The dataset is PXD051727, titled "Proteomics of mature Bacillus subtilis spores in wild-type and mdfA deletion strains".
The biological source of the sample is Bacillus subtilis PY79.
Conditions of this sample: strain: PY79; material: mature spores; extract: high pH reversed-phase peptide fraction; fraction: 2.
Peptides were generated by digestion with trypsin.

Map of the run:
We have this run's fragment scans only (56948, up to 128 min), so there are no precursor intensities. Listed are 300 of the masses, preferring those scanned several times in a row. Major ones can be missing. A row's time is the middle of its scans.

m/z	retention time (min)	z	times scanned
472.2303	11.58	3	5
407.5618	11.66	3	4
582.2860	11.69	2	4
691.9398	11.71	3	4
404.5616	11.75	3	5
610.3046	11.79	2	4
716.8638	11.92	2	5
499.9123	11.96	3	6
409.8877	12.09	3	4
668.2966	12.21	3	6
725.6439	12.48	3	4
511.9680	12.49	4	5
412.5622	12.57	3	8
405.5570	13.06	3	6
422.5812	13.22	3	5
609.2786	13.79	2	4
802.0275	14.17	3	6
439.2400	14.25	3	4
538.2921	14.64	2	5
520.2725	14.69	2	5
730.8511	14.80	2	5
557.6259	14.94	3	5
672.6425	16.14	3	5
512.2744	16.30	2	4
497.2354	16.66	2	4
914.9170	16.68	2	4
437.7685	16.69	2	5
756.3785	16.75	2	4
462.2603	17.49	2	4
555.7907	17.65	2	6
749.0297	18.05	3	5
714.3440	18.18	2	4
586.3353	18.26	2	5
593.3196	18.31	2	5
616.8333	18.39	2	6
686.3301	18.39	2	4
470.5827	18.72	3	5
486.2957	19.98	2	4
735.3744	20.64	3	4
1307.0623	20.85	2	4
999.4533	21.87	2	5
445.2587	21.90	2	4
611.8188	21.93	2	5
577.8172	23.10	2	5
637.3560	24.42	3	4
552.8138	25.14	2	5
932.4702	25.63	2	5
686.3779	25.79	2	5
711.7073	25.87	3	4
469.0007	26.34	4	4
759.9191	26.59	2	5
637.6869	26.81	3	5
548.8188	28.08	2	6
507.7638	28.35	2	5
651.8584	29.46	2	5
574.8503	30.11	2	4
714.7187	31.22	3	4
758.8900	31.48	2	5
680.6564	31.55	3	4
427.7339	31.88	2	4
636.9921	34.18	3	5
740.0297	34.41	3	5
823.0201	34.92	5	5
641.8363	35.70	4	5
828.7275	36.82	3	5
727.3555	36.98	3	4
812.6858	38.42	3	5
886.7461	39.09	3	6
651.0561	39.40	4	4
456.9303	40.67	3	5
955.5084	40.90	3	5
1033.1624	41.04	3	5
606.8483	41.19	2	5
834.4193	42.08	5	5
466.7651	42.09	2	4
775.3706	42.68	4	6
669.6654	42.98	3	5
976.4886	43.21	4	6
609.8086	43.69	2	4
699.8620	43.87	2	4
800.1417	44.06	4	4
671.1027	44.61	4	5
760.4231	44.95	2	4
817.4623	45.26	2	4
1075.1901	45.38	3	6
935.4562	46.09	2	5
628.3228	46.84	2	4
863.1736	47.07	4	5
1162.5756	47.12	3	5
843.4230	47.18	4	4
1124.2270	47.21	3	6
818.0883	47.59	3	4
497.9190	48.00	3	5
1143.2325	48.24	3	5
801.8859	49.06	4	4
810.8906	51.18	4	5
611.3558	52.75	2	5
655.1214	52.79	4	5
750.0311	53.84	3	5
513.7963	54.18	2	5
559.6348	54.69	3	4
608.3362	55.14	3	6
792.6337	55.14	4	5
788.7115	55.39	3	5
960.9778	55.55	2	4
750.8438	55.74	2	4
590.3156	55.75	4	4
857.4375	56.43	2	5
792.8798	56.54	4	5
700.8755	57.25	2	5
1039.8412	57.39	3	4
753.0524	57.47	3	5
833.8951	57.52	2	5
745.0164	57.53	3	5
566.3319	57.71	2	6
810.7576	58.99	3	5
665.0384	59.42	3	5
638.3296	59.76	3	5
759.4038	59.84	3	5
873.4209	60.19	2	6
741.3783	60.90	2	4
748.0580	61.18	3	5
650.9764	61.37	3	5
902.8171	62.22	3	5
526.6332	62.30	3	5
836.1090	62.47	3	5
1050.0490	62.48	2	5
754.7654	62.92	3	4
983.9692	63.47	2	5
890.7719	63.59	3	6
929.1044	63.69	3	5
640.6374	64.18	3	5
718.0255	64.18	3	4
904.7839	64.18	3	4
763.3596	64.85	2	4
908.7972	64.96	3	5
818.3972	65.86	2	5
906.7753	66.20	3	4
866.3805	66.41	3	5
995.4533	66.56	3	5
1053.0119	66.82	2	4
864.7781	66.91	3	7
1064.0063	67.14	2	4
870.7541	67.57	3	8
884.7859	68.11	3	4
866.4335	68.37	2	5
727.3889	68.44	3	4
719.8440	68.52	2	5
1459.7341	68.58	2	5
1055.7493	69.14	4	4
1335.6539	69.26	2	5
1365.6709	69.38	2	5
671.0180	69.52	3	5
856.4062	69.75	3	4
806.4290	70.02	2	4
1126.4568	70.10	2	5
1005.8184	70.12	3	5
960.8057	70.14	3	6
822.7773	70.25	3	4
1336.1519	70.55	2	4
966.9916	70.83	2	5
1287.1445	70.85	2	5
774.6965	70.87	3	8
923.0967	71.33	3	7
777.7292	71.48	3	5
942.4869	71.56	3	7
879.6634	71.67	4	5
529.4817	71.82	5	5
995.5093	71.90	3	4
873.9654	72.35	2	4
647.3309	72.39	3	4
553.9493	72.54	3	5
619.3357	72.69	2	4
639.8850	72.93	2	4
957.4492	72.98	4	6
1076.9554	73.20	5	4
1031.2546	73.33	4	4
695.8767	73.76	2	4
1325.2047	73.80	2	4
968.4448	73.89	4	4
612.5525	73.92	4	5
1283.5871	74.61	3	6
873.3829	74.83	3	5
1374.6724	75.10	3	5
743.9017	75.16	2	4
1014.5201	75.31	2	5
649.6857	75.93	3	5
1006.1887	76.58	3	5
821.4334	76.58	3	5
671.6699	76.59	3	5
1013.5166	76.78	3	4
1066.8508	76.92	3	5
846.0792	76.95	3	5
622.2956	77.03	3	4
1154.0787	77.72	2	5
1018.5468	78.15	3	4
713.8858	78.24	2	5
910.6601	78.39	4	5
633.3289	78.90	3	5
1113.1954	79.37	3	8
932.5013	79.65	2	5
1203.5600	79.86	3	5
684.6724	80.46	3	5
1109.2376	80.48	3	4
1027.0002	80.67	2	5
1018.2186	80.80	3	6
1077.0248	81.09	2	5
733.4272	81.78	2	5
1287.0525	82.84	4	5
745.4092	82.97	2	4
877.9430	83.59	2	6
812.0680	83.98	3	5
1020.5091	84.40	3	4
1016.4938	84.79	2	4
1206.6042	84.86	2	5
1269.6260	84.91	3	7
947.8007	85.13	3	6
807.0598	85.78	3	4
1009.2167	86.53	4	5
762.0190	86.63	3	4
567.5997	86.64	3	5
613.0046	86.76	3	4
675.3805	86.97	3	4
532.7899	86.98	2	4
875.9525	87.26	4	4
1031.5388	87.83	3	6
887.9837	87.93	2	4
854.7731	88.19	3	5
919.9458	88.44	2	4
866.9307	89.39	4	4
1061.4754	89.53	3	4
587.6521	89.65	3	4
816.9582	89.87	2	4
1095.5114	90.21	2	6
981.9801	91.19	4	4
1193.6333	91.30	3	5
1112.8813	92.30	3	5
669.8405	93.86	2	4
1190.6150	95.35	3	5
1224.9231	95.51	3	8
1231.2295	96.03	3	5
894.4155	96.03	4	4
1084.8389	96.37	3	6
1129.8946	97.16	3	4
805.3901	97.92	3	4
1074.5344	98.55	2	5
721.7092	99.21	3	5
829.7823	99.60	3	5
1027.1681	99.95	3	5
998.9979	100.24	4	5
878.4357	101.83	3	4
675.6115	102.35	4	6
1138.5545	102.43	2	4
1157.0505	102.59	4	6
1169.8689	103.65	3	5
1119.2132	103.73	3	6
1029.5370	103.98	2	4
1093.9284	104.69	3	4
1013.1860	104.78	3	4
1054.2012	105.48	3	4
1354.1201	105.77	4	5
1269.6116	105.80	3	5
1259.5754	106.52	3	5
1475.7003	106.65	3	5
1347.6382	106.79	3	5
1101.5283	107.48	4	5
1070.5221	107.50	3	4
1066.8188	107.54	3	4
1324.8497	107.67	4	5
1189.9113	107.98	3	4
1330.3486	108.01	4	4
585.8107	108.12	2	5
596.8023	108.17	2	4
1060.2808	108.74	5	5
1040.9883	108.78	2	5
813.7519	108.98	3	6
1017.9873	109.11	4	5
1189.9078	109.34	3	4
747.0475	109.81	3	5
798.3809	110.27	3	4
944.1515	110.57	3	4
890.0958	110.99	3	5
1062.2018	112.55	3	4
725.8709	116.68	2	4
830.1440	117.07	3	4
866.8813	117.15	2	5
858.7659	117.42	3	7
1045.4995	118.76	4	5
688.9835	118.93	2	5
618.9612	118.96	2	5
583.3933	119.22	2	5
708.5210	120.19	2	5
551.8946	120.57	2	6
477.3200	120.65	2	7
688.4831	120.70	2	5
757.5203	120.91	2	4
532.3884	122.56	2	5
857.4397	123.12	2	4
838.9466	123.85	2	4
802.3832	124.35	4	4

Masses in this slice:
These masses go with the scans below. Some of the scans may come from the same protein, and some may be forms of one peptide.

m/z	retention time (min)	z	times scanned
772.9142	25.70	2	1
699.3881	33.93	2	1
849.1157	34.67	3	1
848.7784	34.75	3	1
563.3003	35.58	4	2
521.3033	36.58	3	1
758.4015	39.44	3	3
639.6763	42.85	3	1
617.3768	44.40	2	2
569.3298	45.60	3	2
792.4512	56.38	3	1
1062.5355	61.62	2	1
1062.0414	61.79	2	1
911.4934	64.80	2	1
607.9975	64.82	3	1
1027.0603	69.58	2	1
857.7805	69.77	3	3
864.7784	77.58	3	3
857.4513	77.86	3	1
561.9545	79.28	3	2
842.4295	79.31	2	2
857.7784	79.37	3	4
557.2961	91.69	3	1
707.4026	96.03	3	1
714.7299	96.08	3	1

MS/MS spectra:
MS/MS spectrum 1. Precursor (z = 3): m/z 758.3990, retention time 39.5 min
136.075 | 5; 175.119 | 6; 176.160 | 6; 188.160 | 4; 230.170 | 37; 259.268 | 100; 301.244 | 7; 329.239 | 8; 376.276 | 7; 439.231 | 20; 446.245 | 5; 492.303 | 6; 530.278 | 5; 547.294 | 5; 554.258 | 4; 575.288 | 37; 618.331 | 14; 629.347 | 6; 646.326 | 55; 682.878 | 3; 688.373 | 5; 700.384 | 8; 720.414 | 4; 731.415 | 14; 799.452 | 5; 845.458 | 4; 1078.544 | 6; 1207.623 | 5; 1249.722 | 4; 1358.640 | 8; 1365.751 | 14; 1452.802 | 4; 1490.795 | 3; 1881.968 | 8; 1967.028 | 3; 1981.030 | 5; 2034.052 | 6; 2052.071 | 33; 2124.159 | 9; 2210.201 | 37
Suggested sequence: [TMT6plex]-VYVEGK[TMT6plex]DDQM[Oxidation]EEK[TMT6plex] (high, 90%)
Marked peaks: 376.276 y_1 | 329.239 b_1 | 492.303 b_2 | 720.414 b_4 | 1249.722 b_7 | 682.878 b_8(2+) | 845.458 y_5-64 | 301.244 a_1 | 136.075 imm. Y | 230.170 whole tag
Probably mixed in: [TMT6plex]-GENVAVYNYTR [z=2] - 175.119 y_1 | 439.231 y_3 | 530.278 b_3 | 629.347 b_4 | 700.384 b_5 | 799.452 b_6

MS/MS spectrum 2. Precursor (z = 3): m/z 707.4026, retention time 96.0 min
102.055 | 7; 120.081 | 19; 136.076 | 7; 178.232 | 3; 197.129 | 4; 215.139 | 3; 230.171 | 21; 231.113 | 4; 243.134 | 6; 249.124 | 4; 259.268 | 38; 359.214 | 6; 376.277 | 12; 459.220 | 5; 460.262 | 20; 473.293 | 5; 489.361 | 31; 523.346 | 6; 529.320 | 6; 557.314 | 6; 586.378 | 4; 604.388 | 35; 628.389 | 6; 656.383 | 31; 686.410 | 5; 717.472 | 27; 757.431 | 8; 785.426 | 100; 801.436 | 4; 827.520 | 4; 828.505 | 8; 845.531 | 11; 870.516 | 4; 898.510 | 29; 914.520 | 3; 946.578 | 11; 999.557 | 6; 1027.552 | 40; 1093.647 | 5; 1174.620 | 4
Suggested sequence: [TMT6plex]-ETPVELEFTQIDK[TMT6plex]L (very high, 99%)
Marked peaks: 489.361 y_2 | 604.388 y_3 | 717.472 y_4 | 845.531 y_5 | 946.578 y_6 | 1093.647 y_7 | 359.214 b_1 | 460.262 b_2 | 557.314 b_3 | 656.383 b_4 | 785.426 b_5 | 898.510 b_6 | 1027.552 b_7 | 1174.620 b_8 | 586.378 y_3-18 | 827.520 y_5-18 | 828.505 y_5-17 | 529.320 a_3 | 628.389 a_4 | 757.431 a_5 | 870.516 a_6 | 999.557 a_7 | 197.129 internal PV | 215.139 internal EL-28 | 231.113 internal FT-18 | 243.134 internal EL | 249.124 internal FT | 473.293 internal DK[TMT6plex] | 102.055 imm. E | 120.081 imm. F | 230.171 whole tag

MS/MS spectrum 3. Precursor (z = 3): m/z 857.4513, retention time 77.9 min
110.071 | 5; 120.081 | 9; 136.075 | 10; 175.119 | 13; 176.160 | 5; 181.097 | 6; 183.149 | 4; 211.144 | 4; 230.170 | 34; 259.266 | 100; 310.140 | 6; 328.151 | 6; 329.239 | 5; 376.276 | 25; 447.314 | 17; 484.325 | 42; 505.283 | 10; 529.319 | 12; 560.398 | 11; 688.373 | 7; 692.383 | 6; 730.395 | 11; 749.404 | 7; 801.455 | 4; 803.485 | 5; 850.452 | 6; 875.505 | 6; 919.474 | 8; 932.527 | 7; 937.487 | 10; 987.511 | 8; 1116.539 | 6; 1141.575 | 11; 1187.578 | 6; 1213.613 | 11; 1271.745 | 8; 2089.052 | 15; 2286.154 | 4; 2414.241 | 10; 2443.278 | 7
Suggested sequence: [TMT6plex]-VAEYGTSFGAPTEVENELAK[TMT6plex] (very high, 99%)
Marked peaks: 376.276 y_1 | 447.314 y_2 | 560.398 y_3 | 803.485 y_5 | 932.527 y_6 | 329.239 b_1 | 529.319 b_3 | 692.383 b_4 | 749.404 b_5 | 850.452 b_6 | 937.487 b_7 | 1141.575 b_9 | 919.474 b_7-18 | 310.140 internal PTE-18 | 328.151 internal PTE | 120.081 imm. F | 136.075 imm. Y | 230.170 whole tag

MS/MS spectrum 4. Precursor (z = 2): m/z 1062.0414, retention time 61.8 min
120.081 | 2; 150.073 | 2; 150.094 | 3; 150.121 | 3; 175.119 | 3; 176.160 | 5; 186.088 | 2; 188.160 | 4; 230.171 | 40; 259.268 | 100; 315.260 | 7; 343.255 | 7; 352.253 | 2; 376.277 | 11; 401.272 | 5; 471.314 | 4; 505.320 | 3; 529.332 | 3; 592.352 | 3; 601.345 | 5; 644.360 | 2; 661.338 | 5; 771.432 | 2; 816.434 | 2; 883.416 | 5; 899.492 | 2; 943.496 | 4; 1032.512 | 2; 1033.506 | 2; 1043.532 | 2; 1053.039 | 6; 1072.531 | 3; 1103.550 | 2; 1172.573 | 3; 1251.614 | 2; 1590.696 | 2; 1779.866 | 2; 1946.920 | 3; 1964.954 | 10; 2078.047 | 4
Suggested sequence: [TMT6plex]-AGSTDISNWDDINEK[TMT6plex] (high, 90%)
Marked peaks: 376.277 y_1 | 505.320 y_2 | 883.416 y_13(2+) | 661.338 b_5 | 601.345 y_3-18 | 1053.039 precursor-18(2+) | 230.171 whole tag

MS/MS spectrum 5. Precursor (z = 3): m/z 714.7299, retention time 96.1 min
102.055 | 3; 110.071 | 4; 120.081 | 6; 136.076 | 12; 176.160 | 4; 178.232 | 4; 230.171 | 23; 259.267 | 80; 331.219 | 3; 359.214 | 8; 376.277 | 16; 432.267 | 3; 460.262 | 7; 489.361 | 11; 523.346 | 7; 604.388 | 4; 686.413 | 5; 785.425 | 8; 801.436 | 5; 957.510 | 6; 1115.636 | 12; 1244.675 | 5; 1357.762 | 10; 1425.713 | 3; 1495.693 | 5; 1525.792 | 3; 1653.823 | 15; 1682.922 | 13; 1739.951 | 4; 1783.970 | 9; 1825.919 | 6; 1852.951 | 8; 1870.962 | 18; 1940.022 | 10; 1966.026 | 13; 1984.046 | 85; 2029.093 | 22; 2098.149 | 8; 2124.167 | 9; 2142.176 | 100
Compared with scan 2, the neutral mass is about 21.98 Da heavier. Recurring here: scan 2's b_1, b_2, b_5, y_2 and y_3.
Suggested sequence: [TMT6plex]-ETPVELEFTQIDK[TMT6plex]L, carrying a sodium ion in place of a proton (+21.982 Da) at an undetermined site (high, 90%)
Marked peaks: 489.361 y_2 | 604.388 y_3 | 1244.675 y_8 | 1357.762 y_9 | 1682.922 y_12 | 1783.970 y_13 | 359.214 b_1 | 460.262 b_2 | 785.425 b_5 | 1425.713 b_10 | 1653.823 b_12 | 331.219 a_1 | 432.267 a_2 | 2142.176 precursor | 102.055 imm. E | 120.081 imm. F | 230.171 whole tag

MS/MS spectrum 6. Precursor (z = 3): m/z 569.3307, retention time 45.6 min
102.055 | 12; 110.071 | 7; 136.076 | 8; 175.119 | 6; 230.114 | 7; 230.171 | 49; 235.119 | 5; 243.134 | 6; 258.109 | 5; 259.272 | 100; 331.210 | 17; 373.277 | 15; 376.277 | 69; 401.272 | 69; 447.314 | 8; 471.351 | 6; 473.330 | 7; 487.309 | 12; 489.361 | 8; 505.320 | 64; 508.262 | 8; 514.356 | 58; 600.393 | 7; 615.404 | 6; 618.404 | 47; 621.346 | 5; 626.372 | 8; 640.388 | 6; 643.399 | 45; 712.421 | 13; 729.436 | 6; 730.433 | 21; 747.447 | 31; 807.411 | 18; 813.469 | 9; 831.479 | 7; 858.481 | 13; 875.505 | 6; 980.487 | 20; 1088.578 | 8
Suggested sequence: [TMT6plex]-AVRQM[Oxidation]QEELK[TMT6plex] (high, 90%)
Marked peaks: 376.277 y_1 | 489.361 y_2 | 618.404 y_3 | 747.447 y_4 | 875.505 y_5 | 831.479 b_5 | 1088.578 b_7 | 471.351 y_2-18 | 600.393 y_3-18 | 729.436 y_4-18 | 858.481 y_5-17 | 813.469 b_5-18 | 102.055 imm. E | 230.171 whole tag

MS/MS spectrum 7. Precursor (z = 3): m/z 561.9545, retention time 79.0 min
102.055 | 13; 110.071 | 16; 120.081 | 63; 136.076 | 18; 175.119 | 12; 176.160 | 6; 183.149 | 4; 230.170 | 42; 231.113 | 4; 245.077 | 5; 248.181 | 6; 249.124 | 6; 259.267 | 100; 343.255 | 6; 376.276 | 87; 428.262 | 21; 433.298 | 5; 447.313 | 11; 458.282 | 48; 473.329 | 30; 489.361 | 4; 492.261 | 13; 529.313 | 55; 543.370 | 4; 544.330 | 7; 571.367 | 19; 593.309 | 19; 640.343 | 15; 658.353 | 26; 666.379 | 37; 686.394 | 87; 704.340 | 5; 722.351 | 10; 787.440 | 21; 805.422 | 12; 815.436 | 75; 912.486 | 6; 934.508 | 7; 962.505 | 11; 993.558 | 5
Suggested sequence: [TMT6plex]-LDIDEFETGLM[Oxidation]R (very high, 99%)
Marked peaks: 175.119 y_1 | 492.261 y_4 | 593.309 y_5 | 722.351 y_6 | 343.255 b_1 | 458.282 b_2 | 571.367 b_3 | 686.394 b_4 | 815.436 b_5 | 962.505 b_6 | 428.262 y_4-64 | 529.313 y_5-64 | 658.353 y_6-64 | 704.340 y_6-18 | 805.422 y_7-64 | 543.370 a_3 | 787.440 a_5 | 934.508 a_6 | 102.055 imm. E | 120.081 imm. F | 230.170 whole tag

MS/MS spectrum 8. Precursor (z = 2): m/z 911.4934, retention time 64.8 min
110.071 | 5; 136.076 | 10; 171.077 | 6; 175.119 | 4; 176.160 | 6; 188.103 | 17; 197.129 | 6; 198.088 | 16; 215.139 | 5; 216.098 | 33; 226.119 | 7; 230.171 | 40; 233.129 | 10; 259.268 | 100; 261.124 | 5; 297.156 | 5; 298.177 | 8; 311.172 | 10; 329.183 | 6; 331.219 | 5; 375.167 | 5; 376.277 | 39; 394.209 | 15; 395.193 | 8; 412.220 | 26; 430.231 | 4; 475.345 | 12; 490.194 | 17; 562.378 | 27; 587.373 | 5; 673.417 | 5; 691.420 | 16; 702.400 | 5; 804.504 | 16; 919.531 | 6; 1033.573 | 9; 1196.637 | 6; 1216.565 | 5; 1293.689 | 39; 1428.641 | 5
Suggested sequence: NTITVPYNDLESVK[TMT6plex] (very high, 99%)
Marked peaks: 376.277 y_1 | 475.345 y_2 | 562.378 y_3 | 691.420 y_4 | 804.504 y_5 | 919.531 y_6 | 1033.573 y_7 | 1196.637 y_8 | 1293.689 y_9 | 216.098 b_2 | 329.183 b_3 | 430.231 b_4 | 198.088 b_2-18 | 311.172 b_3-18 | 412.220 b_4-18 | 188.103 a_2 | 197.129 internal VP | 215.139 internal TI | 233.129 internal PY-28 | 261.124 internal PY | 298.177 internal TVP | 375.167 internal PYN | 490.194 internal PYND | 136.076 imm. Y | 230.171 whole tag

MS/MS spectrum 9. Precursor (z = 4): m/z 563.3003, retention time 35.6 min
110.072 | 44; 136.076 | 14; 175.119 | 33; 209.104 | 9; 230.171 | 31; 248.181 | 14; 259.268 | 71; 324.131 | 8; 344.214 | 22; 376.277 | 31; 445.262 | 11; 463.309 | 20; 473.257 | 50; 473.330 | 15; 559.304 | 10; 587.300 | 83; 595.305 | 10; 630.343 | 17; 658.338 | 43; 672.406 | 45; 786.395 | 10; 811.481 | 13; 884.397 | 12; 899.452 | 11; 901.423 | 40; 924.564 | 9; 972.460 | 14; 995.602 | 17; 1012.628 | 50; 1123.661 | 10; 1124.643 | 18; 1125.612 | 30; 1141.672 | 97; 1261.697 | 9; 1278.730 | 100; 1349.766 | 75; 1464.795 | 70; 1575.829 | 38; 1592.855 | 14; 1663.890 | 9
Suggested sequence: [TMT6plex]-NENAQDAHEAIRPTSVLR (very high, 99%)
Marked peaks: 175.119 y_1 | 672.406 y_6 | 1012.628 y_9 | 1141.672 y_10 | 1278.730 y_11 | 1349.766 y_12 | 1464.795 y_13 | 1592.855 y_14 | 1663.890 y_15 | 344.214 b_1 | 473.257 b_2 | 587.300 b_3 | 658.338 b_4 | 786.395 b_5 | 901.423 b_6 | 972.460 b_7 | 811.481 y_7-17 | 924.564 y_8-17 | 995.602 y_9-17 | 1123.661 y_10-18 | 1124.643 y_10-17 | 1261.697 y_11-17 | 1575.829 y_14-17 | 884.397 b_6-17 | 445.262 a_2 | 559.304 a_3 | 630.343 a_4 | 209.104 internal AH | 324.131 internal DAH | 110.072 imm. H | 230.171 whole tag

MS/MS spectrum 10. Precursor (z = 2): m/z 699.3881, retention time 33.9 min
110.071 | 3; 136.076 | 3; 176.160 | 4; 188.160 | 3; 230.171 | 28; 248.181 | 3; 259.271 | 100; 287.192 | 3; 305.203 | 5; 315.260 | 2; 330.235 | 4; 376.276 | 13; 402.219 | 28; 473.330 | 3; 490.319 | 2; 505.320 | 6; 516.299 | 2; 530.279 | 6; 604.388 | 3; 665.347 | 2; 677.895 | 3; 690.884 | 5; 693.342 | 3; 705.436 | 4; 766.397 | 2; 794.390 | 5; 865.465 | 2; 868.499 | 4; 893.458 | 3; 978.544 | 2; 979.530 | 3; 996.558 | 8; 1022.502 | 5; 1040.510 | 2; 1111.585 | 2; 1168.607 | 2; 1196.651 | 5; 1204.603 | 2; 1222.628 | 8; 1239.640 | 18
Suggested sequence: [TMT6plex]-GN[Deamidated]QYTVEK[TMT6plex] (very high, 99%)
Marked peaks: 376.276 y_1 | 505.320 y_2 | 604.388 y_3 | 705.436 y_4 | 868.499 y_5 | 996.558 y_6 | 1111.585 y_7 | 287.192 b_1 | 402.219 b_2 | 530.279 b_3 | 693.342 b_4 | 794.390 b_5 | 893.458 b_6 | 1022.502 b_7 | 978.544 y_6-18 | 979.530 y_6-17 | 665.347 a_4 | 766.397 a_5 | 865.465 a_6 | 136.076 imm. Y | 230.171 whole tag

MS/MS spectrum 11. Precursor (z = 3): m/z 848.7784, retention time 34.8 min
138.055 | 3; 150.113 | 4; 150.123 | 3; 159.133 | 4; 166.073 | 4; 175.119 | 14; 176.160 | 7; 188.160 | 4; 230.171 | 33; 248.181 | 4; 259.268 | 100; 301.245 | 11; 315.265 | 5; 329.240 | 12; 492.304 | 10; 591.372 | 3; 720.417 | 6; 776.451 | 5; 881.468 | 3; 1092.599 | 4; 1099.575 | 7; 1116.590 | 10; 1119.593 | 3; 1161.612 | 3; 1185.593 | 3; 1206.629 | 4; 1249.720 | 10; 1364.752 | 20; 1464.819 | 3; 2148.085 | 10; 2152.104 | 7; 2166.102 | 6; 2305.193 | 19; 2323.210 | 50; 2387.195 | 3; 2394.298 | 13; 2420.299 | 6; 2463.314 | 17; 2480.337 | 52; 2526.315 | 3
Relative to scan 1, this peptide measures about 271.14 Da heavier. The peaks in common include scan 1's b_1, b_2, b_4 and b_7.
Suggested sequence: [TMT6plex]-VYVEGK[TMT6plex]DDQM[Oxidation]EEK[TMT6plex]DR (very high, 99%)
Marked peaks: 175.119 y_1 | 776.451 y_4 | 329.240 b_1 | 492.304 b_2 | 591.372 b_3 | 720.417 b_4 | 1249.720 b_7 | 1364.752 b_8 | 1116.590 y_7-64 | 2152.104 y_14-64 | 1119.593 b_13-17(2+) | 301.245 a_1 | 230.171 whole tag

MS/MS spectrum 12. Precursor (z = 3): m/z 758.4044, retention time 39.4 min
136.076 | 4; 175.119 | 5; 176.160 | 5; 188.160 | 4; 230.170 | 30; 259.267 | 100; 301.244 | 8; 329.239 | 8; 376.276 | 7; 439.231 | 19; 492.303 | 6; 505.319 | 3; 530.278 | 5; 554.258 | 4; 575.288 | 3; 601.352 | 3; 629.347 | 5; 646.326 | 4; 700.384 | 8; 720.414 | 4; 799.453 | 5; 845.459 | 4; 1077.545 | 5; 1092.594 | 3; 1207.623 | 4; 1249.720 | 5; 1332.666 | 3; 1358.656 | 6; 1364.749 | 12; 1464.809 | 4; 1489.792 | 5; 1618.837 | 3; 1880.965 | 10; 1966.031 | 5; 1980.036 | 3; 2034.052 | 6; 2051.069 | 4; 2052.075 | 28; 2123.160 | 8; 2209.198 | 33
Same precursor as scan 1 and at about the same time. Recurring here: that scan's b_1, b_2, b_4, b_7 and y_1.
Suggested sequence: [TMT6plex]-VYVEGK[TMT6plex]DDQM[Oxidation]EEK[TMT6plex] (high, 90%)
Marked peaks: 376.276 y_1 | 505.319 y_2 | 329.239 b_1 | 492.303 b_2 | 720.414 b_4 | 1249.720 b_7 | 1364.749 b_8 | 845.459 y_5-64 | 1489.792 y_9-64 | 1618.837 y_10-64 | 1880.965 y_12-64 | 301.244 a_1 | 136.076 imm. Y | 230.170 whole tag
Probably mixed in: [TMT6plex]-GENVAVYNYTR [z=2] - 175.119 y_1 | 439.231 y_3 | 530.278 b_3 | 629.347 b_4 | 700.384 b_5 | 799.453 b_6

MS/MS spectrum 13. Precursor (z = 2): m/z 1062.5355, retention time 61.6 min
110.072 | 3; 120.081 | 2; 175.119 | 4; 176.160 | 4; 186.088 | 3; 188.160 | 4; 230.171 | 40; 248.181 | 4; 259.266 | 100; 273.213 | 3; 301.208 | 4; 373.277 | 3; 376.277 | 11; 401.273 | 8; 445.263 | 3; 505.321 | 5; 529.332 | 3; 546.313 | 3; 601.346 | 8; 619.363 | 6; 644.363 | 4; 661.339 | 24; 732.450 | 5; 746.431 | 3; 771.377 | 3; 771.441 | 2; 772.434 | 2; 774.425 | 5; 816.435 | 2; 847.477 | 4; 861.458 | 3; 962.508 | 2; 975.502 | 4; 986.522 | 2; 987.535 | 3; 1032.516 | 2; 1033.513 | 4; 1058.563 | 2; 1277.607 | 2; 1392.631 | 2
Suggested sequence: [TMT6plex]-AGSTDISNWDDINEK[TMT6plex] isolated at M+1 (high, 95%)
Marked peaks: 376.277 y_1 | 505.321 y_2 | 619.363 y_3 | 732.450 y_4 | 847.477 y_5 | 962.508 y_6 | 301.208 b_1 | 445.263 b_3 | 546.313 b_4 | 661.339 b_5 | 774.425 b_6 | 861.458 b_7 | 975.502 b_8 | 273.213 a_1 | 746.431 a_6 | 230.171 whole tag

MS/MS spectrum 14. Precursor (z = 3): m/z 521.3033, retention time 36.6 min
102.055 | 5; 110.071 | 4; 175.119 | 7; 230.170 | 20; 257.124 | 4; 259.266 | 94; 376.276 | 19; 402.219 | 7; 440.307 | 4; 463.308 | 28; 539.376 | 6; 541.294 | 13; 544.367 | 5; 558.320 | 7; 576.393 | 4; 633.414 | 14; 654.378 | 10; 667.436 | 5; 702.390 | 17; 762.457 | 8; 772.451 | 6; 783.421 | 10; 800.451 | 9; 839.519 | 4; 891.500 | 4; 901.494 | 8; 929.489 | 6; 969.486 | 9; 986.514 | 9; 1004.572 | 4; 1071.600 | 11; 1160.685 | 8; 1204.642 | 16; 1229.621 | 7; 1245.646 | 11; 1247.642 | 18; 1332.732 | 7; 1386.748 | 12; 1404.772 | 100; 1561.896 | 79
Suggested sequence: [TMT6plex]-GDRLEEGISK[TMT6plex] (very high, 99%)
Marked peaks: 376.276 y_1 | 463.308 y_2 | 576.393 y_3 | 633.414 y_4 | 762.457 y_5 | 891.500 y_6 | 1160.685 y_8 | 402.219 b_2 | 558.320 b_3 | 800.451 b_5 | 929.489 b_6 | 986.514 b_7 | 541.294 b_3-17 | 654.378 b_4-17 | 783.421 b_5-17 | 969.486 b_7-17 | 772.451 a_5 | 901.494 a_6 | 1561.896 precursor | 102.055 imm. E | 230.170 whole tag

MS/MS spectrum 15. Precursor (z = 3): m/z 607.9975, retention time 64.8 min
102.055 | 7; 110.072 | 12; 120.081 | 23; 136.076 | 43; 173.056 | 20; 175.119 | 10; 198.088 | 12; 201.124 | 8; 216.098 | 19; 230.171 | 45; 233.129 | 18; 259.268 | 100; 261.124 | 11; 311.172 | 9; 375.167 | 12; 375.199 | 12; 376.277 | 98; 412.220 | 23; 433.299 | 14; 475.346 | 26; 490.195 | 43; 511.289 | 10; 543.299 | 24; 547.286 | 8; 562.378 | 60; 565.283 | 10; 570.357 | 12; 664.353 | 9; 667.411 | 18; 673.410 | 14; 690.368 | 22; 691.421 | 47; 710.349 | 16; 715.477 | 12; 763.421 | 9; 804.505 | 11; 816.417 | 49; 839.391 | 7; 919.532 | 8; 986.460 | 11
Same neutral mass as scan 8, at another charge and at about the same time. The peaks in common include that scan's b_2, y_1, y_2, y_3, y_4, y_5 and y_6.
Suggested sequence: NTITVPYNDLESVK[TMT6plex] (very high, 99%)
Marked peaks: 376.277 y_1 | 475.346 y_2 | 562.378 y_3 | 691.421 y_4 | 804.505 y_5 | 919.532 y_6 | 216.098 b_2 | 673.410 y_4-18 | 198.088 b_2-18 | 311.172 b_3-18 | 412.220 b_4-18 | 511.289 b_5-18 | 201.124 internal TV | 233.129 internal PY-28 | 261.124 internal PY | 375.167 internal PYN | 490.195 internal PYND | 102.055 imm. E | 136.076 imm. Y | 230.171 whole tag

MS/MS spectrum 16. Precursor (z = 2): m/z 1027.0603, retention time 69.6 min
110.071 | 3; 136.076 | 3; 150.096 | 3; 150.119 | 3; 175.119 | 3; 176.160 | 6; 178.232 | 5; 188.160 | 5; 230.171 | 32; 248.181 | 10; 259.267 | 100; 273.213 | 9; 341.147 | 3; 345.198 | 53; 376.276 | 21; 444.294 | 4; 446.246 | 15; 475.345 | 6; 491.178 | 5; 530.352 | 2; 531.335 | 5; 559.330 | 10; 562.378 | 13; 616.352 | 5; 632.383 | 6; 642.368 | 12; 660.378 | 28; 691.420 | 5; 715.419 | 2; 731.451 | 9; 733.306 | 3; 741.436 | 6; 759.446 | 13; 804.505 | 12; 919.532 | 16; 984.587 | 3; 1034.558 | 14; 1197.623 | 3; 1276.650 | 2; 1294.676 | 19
Against scan 8, this peptide measures about 231.13 Da heavier. Shared peaks include that scan's y_1, y_2, y_3, y_4, y_5 and y_6.
Suggested sequence: [TMT6plex]-N[Deamidated]TITVPYN[Deamidated]DLESVK[TMT6plex] (very high, 99%)
Marked peaks: 376.276 y_1 | 475.345 y_2 | 562.378 y_3 | 691.420 y_4 | 804.505 y_5 | 919.532 y_6 | 1034.558 y_7 | 1197.623 y_8 | 1294.676 y_9 | 345.198 b_1 | 446.246 b_2 | 559.330 b_3 | 660.378 b_4 | 759.446 b_5 | 642.368 b_4-18 | 741.436 b_5-18 | 531.335 a_3 | 632.383 a_4 | 731.451 a_5 | 491.178 internal PYN[Deamidated]D | 733.306 internal PYN[Deamidated]DLE | 136.076 imm. Y | 230.171 whole tag

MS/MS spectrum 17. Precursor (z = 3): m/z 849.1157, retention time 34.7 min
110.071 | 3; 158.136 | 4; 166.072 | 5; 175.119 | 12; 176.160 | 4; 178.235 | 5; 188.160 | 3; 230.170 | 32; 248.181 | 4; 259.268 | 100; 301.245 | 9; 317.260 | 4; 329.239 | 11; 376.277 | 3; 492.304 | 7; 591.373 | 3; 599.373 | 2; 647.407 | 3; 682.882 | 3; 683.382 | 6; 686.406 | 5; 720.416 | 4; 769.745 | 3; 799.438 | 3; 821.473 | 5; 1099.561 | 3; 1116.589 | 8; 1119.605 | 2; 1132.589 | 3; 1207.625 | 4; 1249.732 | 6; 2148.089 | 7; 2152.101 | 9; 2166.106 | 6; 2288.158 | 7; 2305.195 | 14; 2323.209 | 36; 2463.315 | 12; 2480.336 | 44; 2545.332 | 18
Suggested sequence: [TMT6plex]-VYVEGK[TMT6plex]DDQM[Oxidation]EEK[TMT6plex]DR isolated at M+1 (high, 90%)
Marked peaks: 175.119 y_1 | 647.407 y_3 | 329.239 b_1 | 492.304 b_2 | 591.373 b_3 | 720.416 b_4 | 1249.732 b_7 | 682.882 b_8(2+) | 1116.589 y_7-64 | 2152.101 y_14-64 | 301.245 a_1 | 230.170 whole tag | 683.382 b_8(2+)+i

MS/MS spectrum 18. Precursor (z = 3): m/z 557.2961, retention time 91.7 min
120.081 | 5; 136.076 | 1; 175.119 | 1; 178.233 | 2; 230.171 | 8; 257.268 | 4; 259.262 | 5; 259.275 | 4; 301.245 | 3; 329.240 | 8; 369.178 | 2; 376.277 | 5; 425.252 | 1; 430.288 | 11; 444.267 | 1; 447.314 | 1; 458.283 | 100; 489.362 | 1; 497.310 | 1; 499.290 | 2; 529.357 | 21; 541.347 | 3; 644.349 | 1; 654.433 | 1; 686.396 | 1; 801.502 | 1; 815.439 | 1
Suggested sequence: [TMT6plex]-LDIDEFETGLMR isolated at M+2 (very low, 25%) / something else (moderate, 75%)
Marked peaks: 175.119 y_1 | 458.283 b_2 | 686.396 b_4 | 815.439 b_5 | 430.288 a_2 | 120.081 imm. F | 230.171 whole tag

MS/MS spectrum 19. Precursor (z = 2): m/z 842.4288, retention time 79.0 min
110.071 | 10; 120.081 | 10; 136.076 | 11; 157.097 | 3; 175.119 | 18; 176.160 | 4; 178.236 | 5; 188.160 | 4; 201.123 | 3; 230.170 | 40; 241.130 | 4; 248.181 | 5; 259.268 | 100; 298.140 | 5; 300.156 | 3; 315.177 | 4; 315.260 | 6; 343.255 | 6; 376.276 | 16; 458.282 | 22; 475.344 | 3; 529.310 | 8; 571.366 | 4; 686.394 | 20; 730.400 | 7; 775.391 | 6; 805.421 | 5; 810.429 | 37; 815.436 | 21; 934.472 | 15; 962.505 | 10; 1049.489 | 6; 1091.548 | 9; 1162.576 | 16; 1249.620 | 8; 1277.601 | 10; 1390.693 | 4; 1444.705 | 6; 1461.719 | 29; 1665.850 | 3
The same neutral mass as scan 7, at another charge and at about the same time. The peaks in common include that scan's b_1, b_2, b_3, b_4, b_5, b_6 and y_1.
Suggested sequence: [TMT6plex]-LDIDEFETGLM[Oxidation]R (very high, 99%)
Marked peaks: 175.119 y_1 | 343.255 b_1 | 458.282 b_2 | 571.366 b_3 | 686.394 b_4 | 815.436 b_5 | 962.505 b_6 | 1091.548 b_7 | 1249.620 b_9 | 529.310 y_5-64 | 805.421 y_7-64 | 1049.489 y_9-64 | 1162.576 y_10-64 | 1277.601 y_11-64 | 315.260 a_1 | 810.429 precursor-64(2+) | 120.081 imm. F | 230.170 whole tag

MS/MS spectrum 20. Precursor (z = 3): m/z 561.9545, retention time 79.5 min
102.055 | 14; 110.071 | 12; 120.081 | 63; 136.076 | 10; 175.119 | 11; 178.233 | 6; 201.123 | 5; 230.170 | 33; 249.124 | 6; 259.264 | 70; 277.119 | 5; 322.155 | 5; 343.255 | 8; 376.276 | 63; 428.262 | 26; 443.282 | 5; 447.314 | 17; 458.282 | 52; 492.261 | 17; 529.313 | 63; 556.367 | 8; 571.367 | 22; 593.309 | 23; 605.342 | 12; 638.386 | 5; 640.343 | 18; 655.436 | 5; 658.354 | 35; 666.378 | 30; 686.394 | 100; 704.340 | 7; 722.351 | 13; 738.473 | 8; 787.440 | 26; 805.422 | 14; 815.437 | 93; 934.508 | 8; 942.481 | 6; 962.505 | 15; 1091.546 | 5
The same precursor as scan 7. Recurring here: scan 7's b_3, b_4, b_5, b_6, y_1, y_4, y_5 and y_6.
Suggested sequence: [TMT6plex]-LDIDEFETGLM[Oxidation]R (very high, 99%)
Marked peaks: 175.119 y_1 | 322.155 y_2 | 492.261 y_4 | 593.309 y_5 | 722.351 y_6 | 343.255 b_1 | 458.282 b_2 | 571.367 b_3 | 686.394 b_4 | 815.437 b_5 | 962.505 b_6 | 1091.546 b_7 | 428.262 y_4-64 | 529.313 y_5-64 | 658.354 y_6-64 | 704.340 y_6-18 | 805.422 y_7-64 | 787.440 a_5 | 934.508 a_6 | 249.124 internal EF-28 | 277.119 internal EF | 102.055 imm. E | 120.081 imm. F | 230.170 whole tag

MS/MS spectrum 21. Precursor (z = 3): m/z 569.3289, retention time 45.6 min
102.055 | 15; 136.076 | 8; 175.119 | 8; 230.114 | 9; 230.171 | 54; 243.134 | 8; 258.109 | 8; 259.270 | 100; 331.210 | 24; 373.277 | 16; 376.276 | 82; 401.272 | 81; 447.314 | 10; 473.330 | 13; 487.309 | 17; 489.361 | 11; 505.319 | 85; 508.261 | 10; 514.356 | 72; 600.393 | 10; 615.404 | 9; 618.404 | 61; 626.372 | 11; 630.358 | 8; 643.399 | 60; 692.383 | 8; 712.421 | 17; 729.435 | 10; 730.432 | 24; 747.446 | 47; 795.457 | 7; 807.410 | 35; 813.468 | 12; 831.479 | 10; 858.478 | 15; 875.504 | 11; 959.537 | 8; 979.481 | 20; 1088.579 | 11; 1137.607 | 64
The same precursor as scan 6 and at about the same time. Recurring here: that scan's b_5, b_7, y_1, y_2, y_3, y_4 and y_5.
Suggested sequence: [TMT6plex]-AVRQM[Oxidation]QEELK[TMT6plex] (very high, 99%)
Marked peaks: 376.276 y_1 | 489.361 y_2 | 618.404 y_3 | 747.446 y_4 | 875.504 y_5 | 831.479 b_5 | 959.537 b_6 | 1088.579 b_7 | 600.393 y_3-18 | 729.435 y_4-18 | 858.478 y_5-17 | 813.468 b_5-18 | 102.055 imm. E | 230.171 whole tag

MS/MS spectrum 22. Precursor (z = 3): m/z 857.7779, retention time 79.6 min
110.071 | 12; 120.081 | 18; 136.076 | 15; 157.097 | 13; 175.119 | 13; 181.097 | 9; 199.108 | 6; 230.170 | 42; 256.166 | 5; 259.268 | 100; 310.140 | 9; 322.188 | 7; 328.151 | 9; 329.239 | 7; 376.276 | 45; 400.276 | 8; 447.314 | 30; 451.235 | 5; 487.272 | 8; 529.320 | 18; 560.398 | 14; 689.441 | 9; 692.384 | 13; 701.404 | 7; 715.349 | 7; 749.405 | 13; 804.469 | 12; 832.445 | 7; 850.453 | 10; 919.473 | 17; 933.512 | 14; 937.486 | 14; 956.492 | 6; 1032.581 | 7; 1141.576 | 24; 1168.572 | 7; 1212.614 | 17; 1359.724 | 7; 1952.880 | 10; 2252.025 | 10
Compared with scan 3, the neutral mass is about 0.98 Da heavier. Recurring here: scan 3's b_4, b_5, b_6, b_7, b_9, y_1, y_2 and y_3. Shifted by that mass: that scan's y_5 to 804.469, y_6 to 933.512.
Suggested sequence: [TMT6plex]-VAEYGTSFGAPTEVEN[Deamidated]ELAK[TMT6plex] (very high, 99%)
Marked peaks: 376.276 y_1 | 447.314 y_2 | 560.398 y_3 | 689.441 y_4 | 804.469 y_5 | 933.512 y_6 | 1032.581 y_7 | 1359.724 y_10 | 329.239 b_1 | 400.276 b_2 | 529.320 b_3 | 692.384 b_4 | 749.405 b_5 | 850.453 b_6 | 937.486 b_7 | 1141.576 b_9 | 1212.614 b_10 | 832.445 b_6-18 | 919.473 b_7-18 | 181.097 internal PT-18 | 199.108 internal PT | 310.140 internal PTE-18 | 328.151 internal PTE | 120.081 imm. F | 136.076 imm. Y | 230.170 whole tag

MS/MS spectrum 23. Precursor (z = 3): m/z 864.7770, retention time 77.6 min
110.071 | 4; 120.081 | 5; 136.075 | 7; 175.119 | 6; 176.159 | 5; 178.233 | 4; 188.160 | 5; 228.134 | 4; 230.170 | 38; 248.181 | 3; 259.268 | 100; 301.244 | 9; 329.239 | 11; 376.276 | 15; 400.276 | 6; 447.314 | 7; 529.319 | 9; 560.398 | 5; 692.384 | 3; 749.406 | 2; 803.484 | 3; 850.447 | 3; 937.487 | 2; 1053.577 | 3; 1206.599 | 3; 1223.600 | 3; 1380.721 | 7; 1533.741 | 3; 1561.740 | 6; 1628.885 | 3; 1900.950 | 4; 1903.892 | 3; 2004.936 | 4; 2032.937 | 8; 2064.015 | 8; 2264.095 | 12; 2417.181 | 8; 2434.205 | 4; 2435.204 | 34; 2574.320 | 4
Compared with scan 3, the neutral mass is about 21.98 Da heavier. The peaks in common include that scan's b_4, b_5, b_6, b_7, y_1, y_2, y_3 and y_5.
Suggested sequence: [TMT6plex]-VAEYGTSFGAPTEVENELAK[TMT6plex] and a sodium ion in place of a proton (+21.982 Da), position not fixed by the fragments (high, 90%)
Marked peaks: 376.276 y_1 | 447.314 y_2 | 560.398 y_3 | 803.484 y_5 | 1380.721 y_10 | 1900.950 y_16 | 2064.015 y_17 | 2264.095 y_19 | 329.239 b_1 | 400.276 b_2 | 529.319 b_3 | 692.384 b_4 | 749.406 b_5 | 850.447 b_6 | 937.487 b_7 | 1561.740 b_13 | 1903.892 b_16 | 2032.937 b_17 | 301.244 a_1 | 1533.741 a_13 | 2004.936 a_17 | 120.081 imm. F | 136.075 imm. Y | 230.170 whole tag

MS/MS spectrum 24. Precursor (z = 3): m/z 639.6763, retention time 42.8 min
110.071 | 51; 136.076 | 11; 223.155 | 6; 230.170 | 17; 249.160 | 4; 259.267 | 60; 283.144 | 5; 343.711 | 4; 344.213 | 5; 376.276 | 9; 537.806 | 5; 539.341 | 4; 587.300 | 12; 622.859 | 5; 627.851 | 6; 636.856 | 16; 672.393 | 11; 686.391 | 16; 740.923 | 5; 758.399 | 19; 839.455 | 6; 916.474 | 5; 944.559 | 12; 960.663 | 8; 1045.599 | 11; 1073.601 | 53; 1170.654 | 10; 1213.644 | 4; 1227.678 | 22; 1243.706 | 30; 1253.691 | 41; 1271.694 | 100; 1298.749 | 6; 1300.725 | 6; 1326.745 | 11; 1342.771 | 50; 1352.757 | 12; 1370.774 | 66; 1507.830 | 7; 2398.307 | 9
Suggested sequence: [TMT6plex]-NAGDK[TMT6plex]EPTVHIYD (very high, 99%)
Marked peaks: 344.213 b_1 | 587.300 b_4 | 944.559 b_5 | 1073.601 b_6 | 1170.654 b_7 | 1271.694 b_8 | 1370.774 b_9 | 1507.830 b_10 | 1253.691 b_8-18 | 1352.757 b_9-18 | 1243.706 a_8 | 1342.771 a_9 | 110.071 imm. H | 136.076 imm. Y | 230.170 whole tag

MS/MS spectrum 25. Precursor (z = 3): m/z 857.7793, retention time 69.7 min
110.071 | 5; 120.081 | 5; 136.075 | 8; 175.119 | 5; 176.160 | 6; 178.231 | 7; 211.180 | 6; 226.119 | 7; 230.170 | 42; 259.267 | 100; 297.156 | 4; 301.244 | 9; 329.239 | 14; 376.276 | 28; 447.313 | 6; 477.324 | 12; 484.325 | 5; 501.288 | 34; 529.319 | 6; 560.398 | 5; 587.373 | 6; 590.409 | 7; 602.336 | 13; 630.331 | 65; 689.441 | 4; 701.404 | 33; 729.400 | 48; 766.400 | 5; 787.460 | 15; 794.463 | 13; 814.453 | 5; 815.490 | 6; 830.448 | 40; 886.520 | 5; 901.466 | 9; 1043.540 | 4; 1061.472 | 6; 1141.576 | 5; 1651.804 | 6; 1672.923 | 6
Same precursor as scan 22, but 10 min earlier. The peaks in common include that scan's b_1, b_3, b_9, y_1, y_2, y_3 and y_4.
Suggested sequence: [TMT6plex]-VAEYGTSFGAPTEVEN[Deamidated]ELAK[TMT6plex] (moderate, 75%) / [TMT6plex]-VAEYGTSFGAPTEVENELAK[TMT6plex] isolated at M+1 (very low, 5%) / something else (very low, 20%)
A deamidated peptide is hard to tell from a heavier isotope of the unmodified one.
Marked peaks, taking the likeliest candidate: 376.276 y_1 | 447.313 y_2 | 560.398 y_3 | 689.441 y_4 | 329.239 b_1 | 529.319 b_3 | 1141.576 b_9 | 301.244 a_1 | 120.081 imm. F | 136.075 imm. Y | 230.170 whole tag

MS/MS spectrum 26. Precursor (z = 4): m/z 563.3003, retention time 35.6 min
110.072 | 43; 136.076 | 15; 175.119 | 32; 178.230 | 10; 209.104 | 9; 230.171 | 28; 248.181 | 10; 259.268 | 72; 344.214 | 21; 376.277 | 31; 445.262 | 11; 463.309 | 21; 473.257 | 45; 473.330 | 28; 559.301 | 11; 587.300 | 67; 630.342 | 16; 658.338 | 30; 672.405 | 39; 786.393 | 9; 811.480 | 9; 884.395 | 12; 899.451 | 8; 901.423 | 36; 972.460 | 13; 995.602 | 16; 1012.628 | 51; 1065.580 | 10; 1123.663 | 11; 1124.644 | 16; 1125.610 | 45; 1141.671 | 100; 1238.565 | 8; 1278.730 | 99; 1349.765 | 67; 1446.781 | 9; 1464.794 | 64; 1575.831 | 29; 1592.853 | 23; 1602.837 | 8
Same precursor as scan 9 and at about the same time. The peaks in common include scan 9's y_1, y_6, y_9, y_10, y_11, y_12, y_13 and y_14.
Suggested sequence: [TMT6plex]-NENAQDAHEAIRPTSVLR (very high, 99%)
Marked peaks: 175.119 y_1 | 672.405 y_6 | 1012.628 y_9 | 1141.671 y_10 | 1278.730 y_11 | 1349.765 y_12 | 1464.794 y_13 | 1592.853 y_14 | 344.214 b_1 | 473.257 b_2 | 587.300 b_3 | 658.338 b_4 | 786.393 b_5 | 901.423 b_6 | 972.460 b_7 | 1238.565 b_9 | 811.480 y_7-17 | 995.602 y_9-17 | 1123.663 y_10-18 | 1124.644 y_10-17 | 1446.781 y_13-18 | 1575.831 y_14-17 | 884.395 b_6-17 | 445.262 a_2 | 559.301 a_3 | 630.342 a_4 | 209.104 internal AH | 110.072 imm. H | 230.171 whole tag

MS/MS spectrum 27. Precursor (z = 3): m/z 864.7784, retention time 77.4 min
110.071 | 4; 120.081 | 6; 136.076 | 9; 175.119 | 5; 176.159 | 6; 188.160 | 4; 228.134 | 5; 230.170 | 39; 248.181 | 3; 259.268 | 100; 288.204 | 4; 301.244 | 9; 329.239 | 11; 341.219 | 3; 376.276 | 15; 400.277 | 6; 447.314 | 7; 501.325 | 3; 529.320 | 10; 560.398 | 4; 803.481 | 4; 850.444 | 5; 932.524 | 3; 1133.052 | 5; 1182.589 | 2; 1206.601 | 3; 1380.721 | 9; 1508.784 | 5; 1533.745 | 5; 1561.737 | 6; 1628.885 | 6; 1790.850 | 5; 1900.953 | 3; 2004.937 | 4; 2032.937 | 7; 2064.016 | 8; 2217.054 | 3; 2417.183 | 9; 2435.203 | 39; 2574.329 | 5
The same precursor as scan 23 and at about the same time. Recurring here: that scan's b_17, y_1, y_2, y_3, y_5, y_10, y_16 and y_17.
Suggested sequence: [TMT6plex]-VAEYGTSFGAPTEVENELAK[TMT6plex] + a sodium ion in place of a proton (+21.982 Da) (site open) (high, 90%)
Marked peaks: 376.276 y_1 | 447.314 y_2 | 560.398 y_3 | 803.481 y_5 | 932.524 y_6 | 1380.721 y_10 | 1508.784 y_12 | 1900.953 y_16 | 2064.016 y_17 | 329.239 b_1 | 400.277 b_2 | 529.320 b_3 | 1561.737 b_13 | 2032.937 b_17 | 2217.054 b_19 | 301.244 a_1 | 501.325 a_3 | 1533.745 a_13 | 2004.937 a_17 | 120.081 imm. F | 136.076 imm. Y | 230.170 whole tag

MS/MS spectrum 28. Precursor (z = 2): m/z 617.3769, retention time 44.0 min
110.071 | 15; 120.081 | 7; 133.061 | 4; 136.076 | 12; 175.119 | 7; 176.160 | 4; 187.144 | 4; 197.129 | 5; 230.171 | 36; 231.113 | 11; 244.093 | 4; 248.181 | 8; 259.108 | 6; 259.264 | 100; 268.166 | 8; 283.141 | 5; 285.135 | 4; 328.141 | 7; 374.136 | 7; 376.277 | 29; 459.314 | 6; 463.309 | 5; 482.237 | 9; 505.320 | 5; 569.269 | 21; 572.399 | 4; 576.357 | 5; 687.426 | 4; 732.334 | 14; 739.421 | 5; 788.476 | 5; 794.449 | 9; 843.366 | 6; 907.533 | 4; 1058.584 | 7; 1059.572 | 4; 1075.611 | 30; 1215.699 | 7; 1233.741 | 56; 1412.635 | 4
Suggested sequence: [TMT6plex]-LEEGISK[TMT6plex] (moderate, 80%) / [TMT6plex]-LDAEISK[TMT6plex] (very low, 10%)
The fragments do not clearly separate these candidates.
Marked peaks, taking the likeliest candidate: 376.277 y_1 | 463.309 y_2 | 1233.741 precursor | 230.171 whole tag

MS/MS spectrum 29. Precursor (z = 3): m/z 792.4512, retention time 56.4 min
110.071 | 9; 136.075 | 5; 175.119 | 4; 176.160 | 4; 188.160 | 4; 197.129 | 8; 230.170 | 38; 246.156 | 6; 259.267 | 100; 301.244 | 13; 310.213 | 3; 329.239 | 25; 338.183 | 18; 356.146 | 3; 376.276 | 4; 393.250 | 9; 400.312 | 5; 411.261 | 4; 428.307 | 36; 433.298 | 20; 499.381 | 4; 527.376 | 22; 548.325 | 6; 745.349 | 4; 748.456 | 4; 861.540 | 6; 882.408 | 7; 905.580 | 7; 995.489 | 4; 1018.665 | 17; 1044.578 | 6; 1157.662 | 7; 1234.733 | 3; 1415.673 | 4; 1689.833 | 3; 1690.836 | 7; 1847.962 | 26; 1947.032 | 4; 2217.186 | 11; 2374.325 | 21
Suggested sequence: [TMT6plex]-VVVPEEEETDIK[TMT6plex]N[Deamidated]GK[TMT6plex] isolated at M+1 (moderate, 65%) / something else (very low, 35%)
Marked peaks: 376.276 y_1 | 433.298 y_2 | 548.325 y_3 | 905.580 y_4 | 1018.665 y_5 | 1234.733 y_7 | 1847.962 y_12 | 1947.032 y_13 | 329.239 b_1 | 428.307 b_2 | 527.376 b_3 | 301.244 a_1 | 400.312 a_2 | 499.381 a_3 | 2374.325 precursor | 356.146 internal PEE | 230.170 whole tag

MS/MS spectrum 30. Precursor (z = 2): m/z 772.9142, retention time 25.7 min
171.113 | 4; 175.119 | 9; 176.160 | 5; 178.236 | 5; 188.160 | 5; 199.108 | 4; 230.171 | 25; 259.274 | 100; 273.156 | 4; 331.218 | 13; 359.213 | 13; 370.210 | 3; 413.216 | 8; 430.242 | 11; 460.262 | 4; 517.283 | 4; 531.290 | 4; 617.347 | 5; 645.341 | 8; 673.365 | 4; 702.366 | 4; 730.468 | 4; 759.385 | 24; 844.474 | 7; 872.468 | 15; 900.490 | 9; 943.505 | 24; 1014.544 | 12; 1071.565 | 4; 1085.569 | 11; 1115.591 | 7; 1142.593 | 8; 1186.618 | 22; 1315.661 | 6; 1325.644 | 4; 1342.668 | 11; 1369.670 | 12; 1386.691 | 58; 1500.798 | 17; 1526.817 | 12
Suggested sequence: [TMT6plex]-ETGQGGLAATPTGR (very high, 99%)
Marked peaks: 175.119 y_1 | 430.242 y_4 | 531.290 y_5 | 673.365 y_7 | 900.490 y_10 | 1085.569 y_12 | 1186.618 y_13 | 359.213 b_1 | 460.262 b_2 | 517.283 b_3 | 645.341 b_4 | 702.366 b_5 | 759.385 b_6 | 872.468 b_7 | 943.505 b_8 | 1014.544 b_9 | 1115.591 b_10 | 413.216 y_4-17 | 331.218 a_1 | 617.347 a_4 | 844.474 a_7 | 171.113 internal GL | 199.108 internal TP | 230.171 whole tag

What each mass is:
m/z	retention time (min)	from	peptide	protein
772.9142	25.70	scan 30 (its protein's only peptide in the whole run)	[TMT6plex]-ETGQGGLAATPTGR	sdaAA (rests on one peptide)
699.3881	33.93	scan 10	[TMT6plex]-GN[Deamidated]QYTVEK[TMT6plex]	topA
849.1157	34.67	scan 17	[TMT6plex]-VYVEGK[TMT6plex]DDQM[Oxidation]EEK[TMT6plex]DR isolated at M+1	topA
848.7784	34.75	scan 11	[TMT6plex]-VYVEGK[TMT6plex]DDQM[Oxidation]EEK[TMT6plex]DR	topA
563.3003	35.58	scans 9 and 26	[TMT6plex]-NENAQDAHEAIRPTSVLR	topA
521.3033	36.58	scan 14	[TMT6plex]-GDRLEEGISK[TMT6plex]	hemL
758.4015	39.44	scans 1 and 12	[TMT6plex]-VYVEGK[TMT6plex]DDQM[Oxidation]EEK[TMT6plex]	topA
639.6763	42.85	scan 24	[TMT6plex]-NAGDK[TMT6plex]EPTVHIYD	yerH
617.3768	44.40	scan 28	[TMT6plex]-LEEGISK[TMT6plex] (uncertain)	hemL, if the peptide is right
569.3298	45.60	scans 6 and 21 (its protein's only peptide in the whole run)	[TMT6plex]-AVRQM[Oxidation]QEELK[TMT6plex]	yrbF (rests on one peptide)
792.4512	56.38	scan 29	[TMT6plex]-VVVPEEEETDIK[TMT6plex]N[Deamidated]GK[TMT6plex] isolated at M+1 (uncertain)	nusG, if the peptide is right
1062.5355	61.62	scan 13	[TMT6plex]-AGSTDISNWDDINEK[TMT6plex] isolated at M+1	yerH
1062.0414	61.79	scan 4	[TMT6plex]-AGSTDISNWDDINEK[TMT6plex]	yerH
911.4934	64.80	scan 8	NTITVPYNDLESVK[TMT6plex]	hemL
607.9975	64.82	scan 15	NTITVPYNDLESVK[TMT6plex]	hemL
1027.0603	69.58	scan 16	[TMT6plex]-N[Deamidated]TITVPYN[Deamidated]DLESVK[TMT6plex]	hemL
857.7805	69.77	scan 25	[TMT6plex]-VAEYGTSFGAPTEVEN[Deamidated]ELAK[TMT6plex] (uncertain)	hemL, if the peptide is right
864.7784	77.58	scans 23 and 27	[TMT6plex]-VAEYGTSFGAPTEVENELAK[TMT6plex], carrying a sodium ion in place of a proton (+21.982 Da) at an undetermined site	hemL
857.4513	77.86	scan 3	[TMT6plex]-VAEYGTSFGAPTEVENELAK[TMT6plex]	hemL
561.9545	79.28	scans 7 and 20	[TMT6plex]-LDIDEFETGLM[Oxidation]R	yerH
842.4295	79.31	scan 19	[TMT6plex]-LDIDEFETGLM[Oxidation]R	yerH
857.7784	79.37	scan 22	[TMT6plex]-VAEYGTSFGAPTEVEN[Deamidated]ELAK[TMT6plex]	hemL
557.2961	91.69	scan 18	[TMT6plex]-LDIDEFETGLMR isolated at M+2 (only a guess)	yerH, if the peptide is right
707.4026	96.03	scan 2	[TMT6plex]-ETPVELEFTQIDK[TMT6plex]L	nusG
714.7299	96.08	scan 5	[TMT6plex]-ETPVELEFTQIDK[TMT6plex]L with a sodium ion in place of a proton (+21.982 Da); the site is not settled	nusG

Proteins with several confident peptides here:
- Scans 1, 9, 10, 11, 12, 17 and 26: 4 peptides of DNA topoisomerase 1 (topA, P39814). These scans cover residues 233-240, 337-354 and 417-431 of its 691 residues.
- Scans 3, 8, 14, 15, 16, 22, 23 and 27: 3 peptides of Glutamate-1-semialdehyde 2,1-aminomutase (hemL, P30949). These scans cover residues 81-100, 178-191 and 330-339 of its 430 residues. Scans 25 and 28 may belong here too.
- Scans 4, 7, 13, 19, 20 and 24: 3 peptides of Uncharacterized lipoprotein YerH (yerH, O34629). These scans cover residues 77-88, 265-279 and 384-396 of its 396 residues. Scan 18 may belong here too.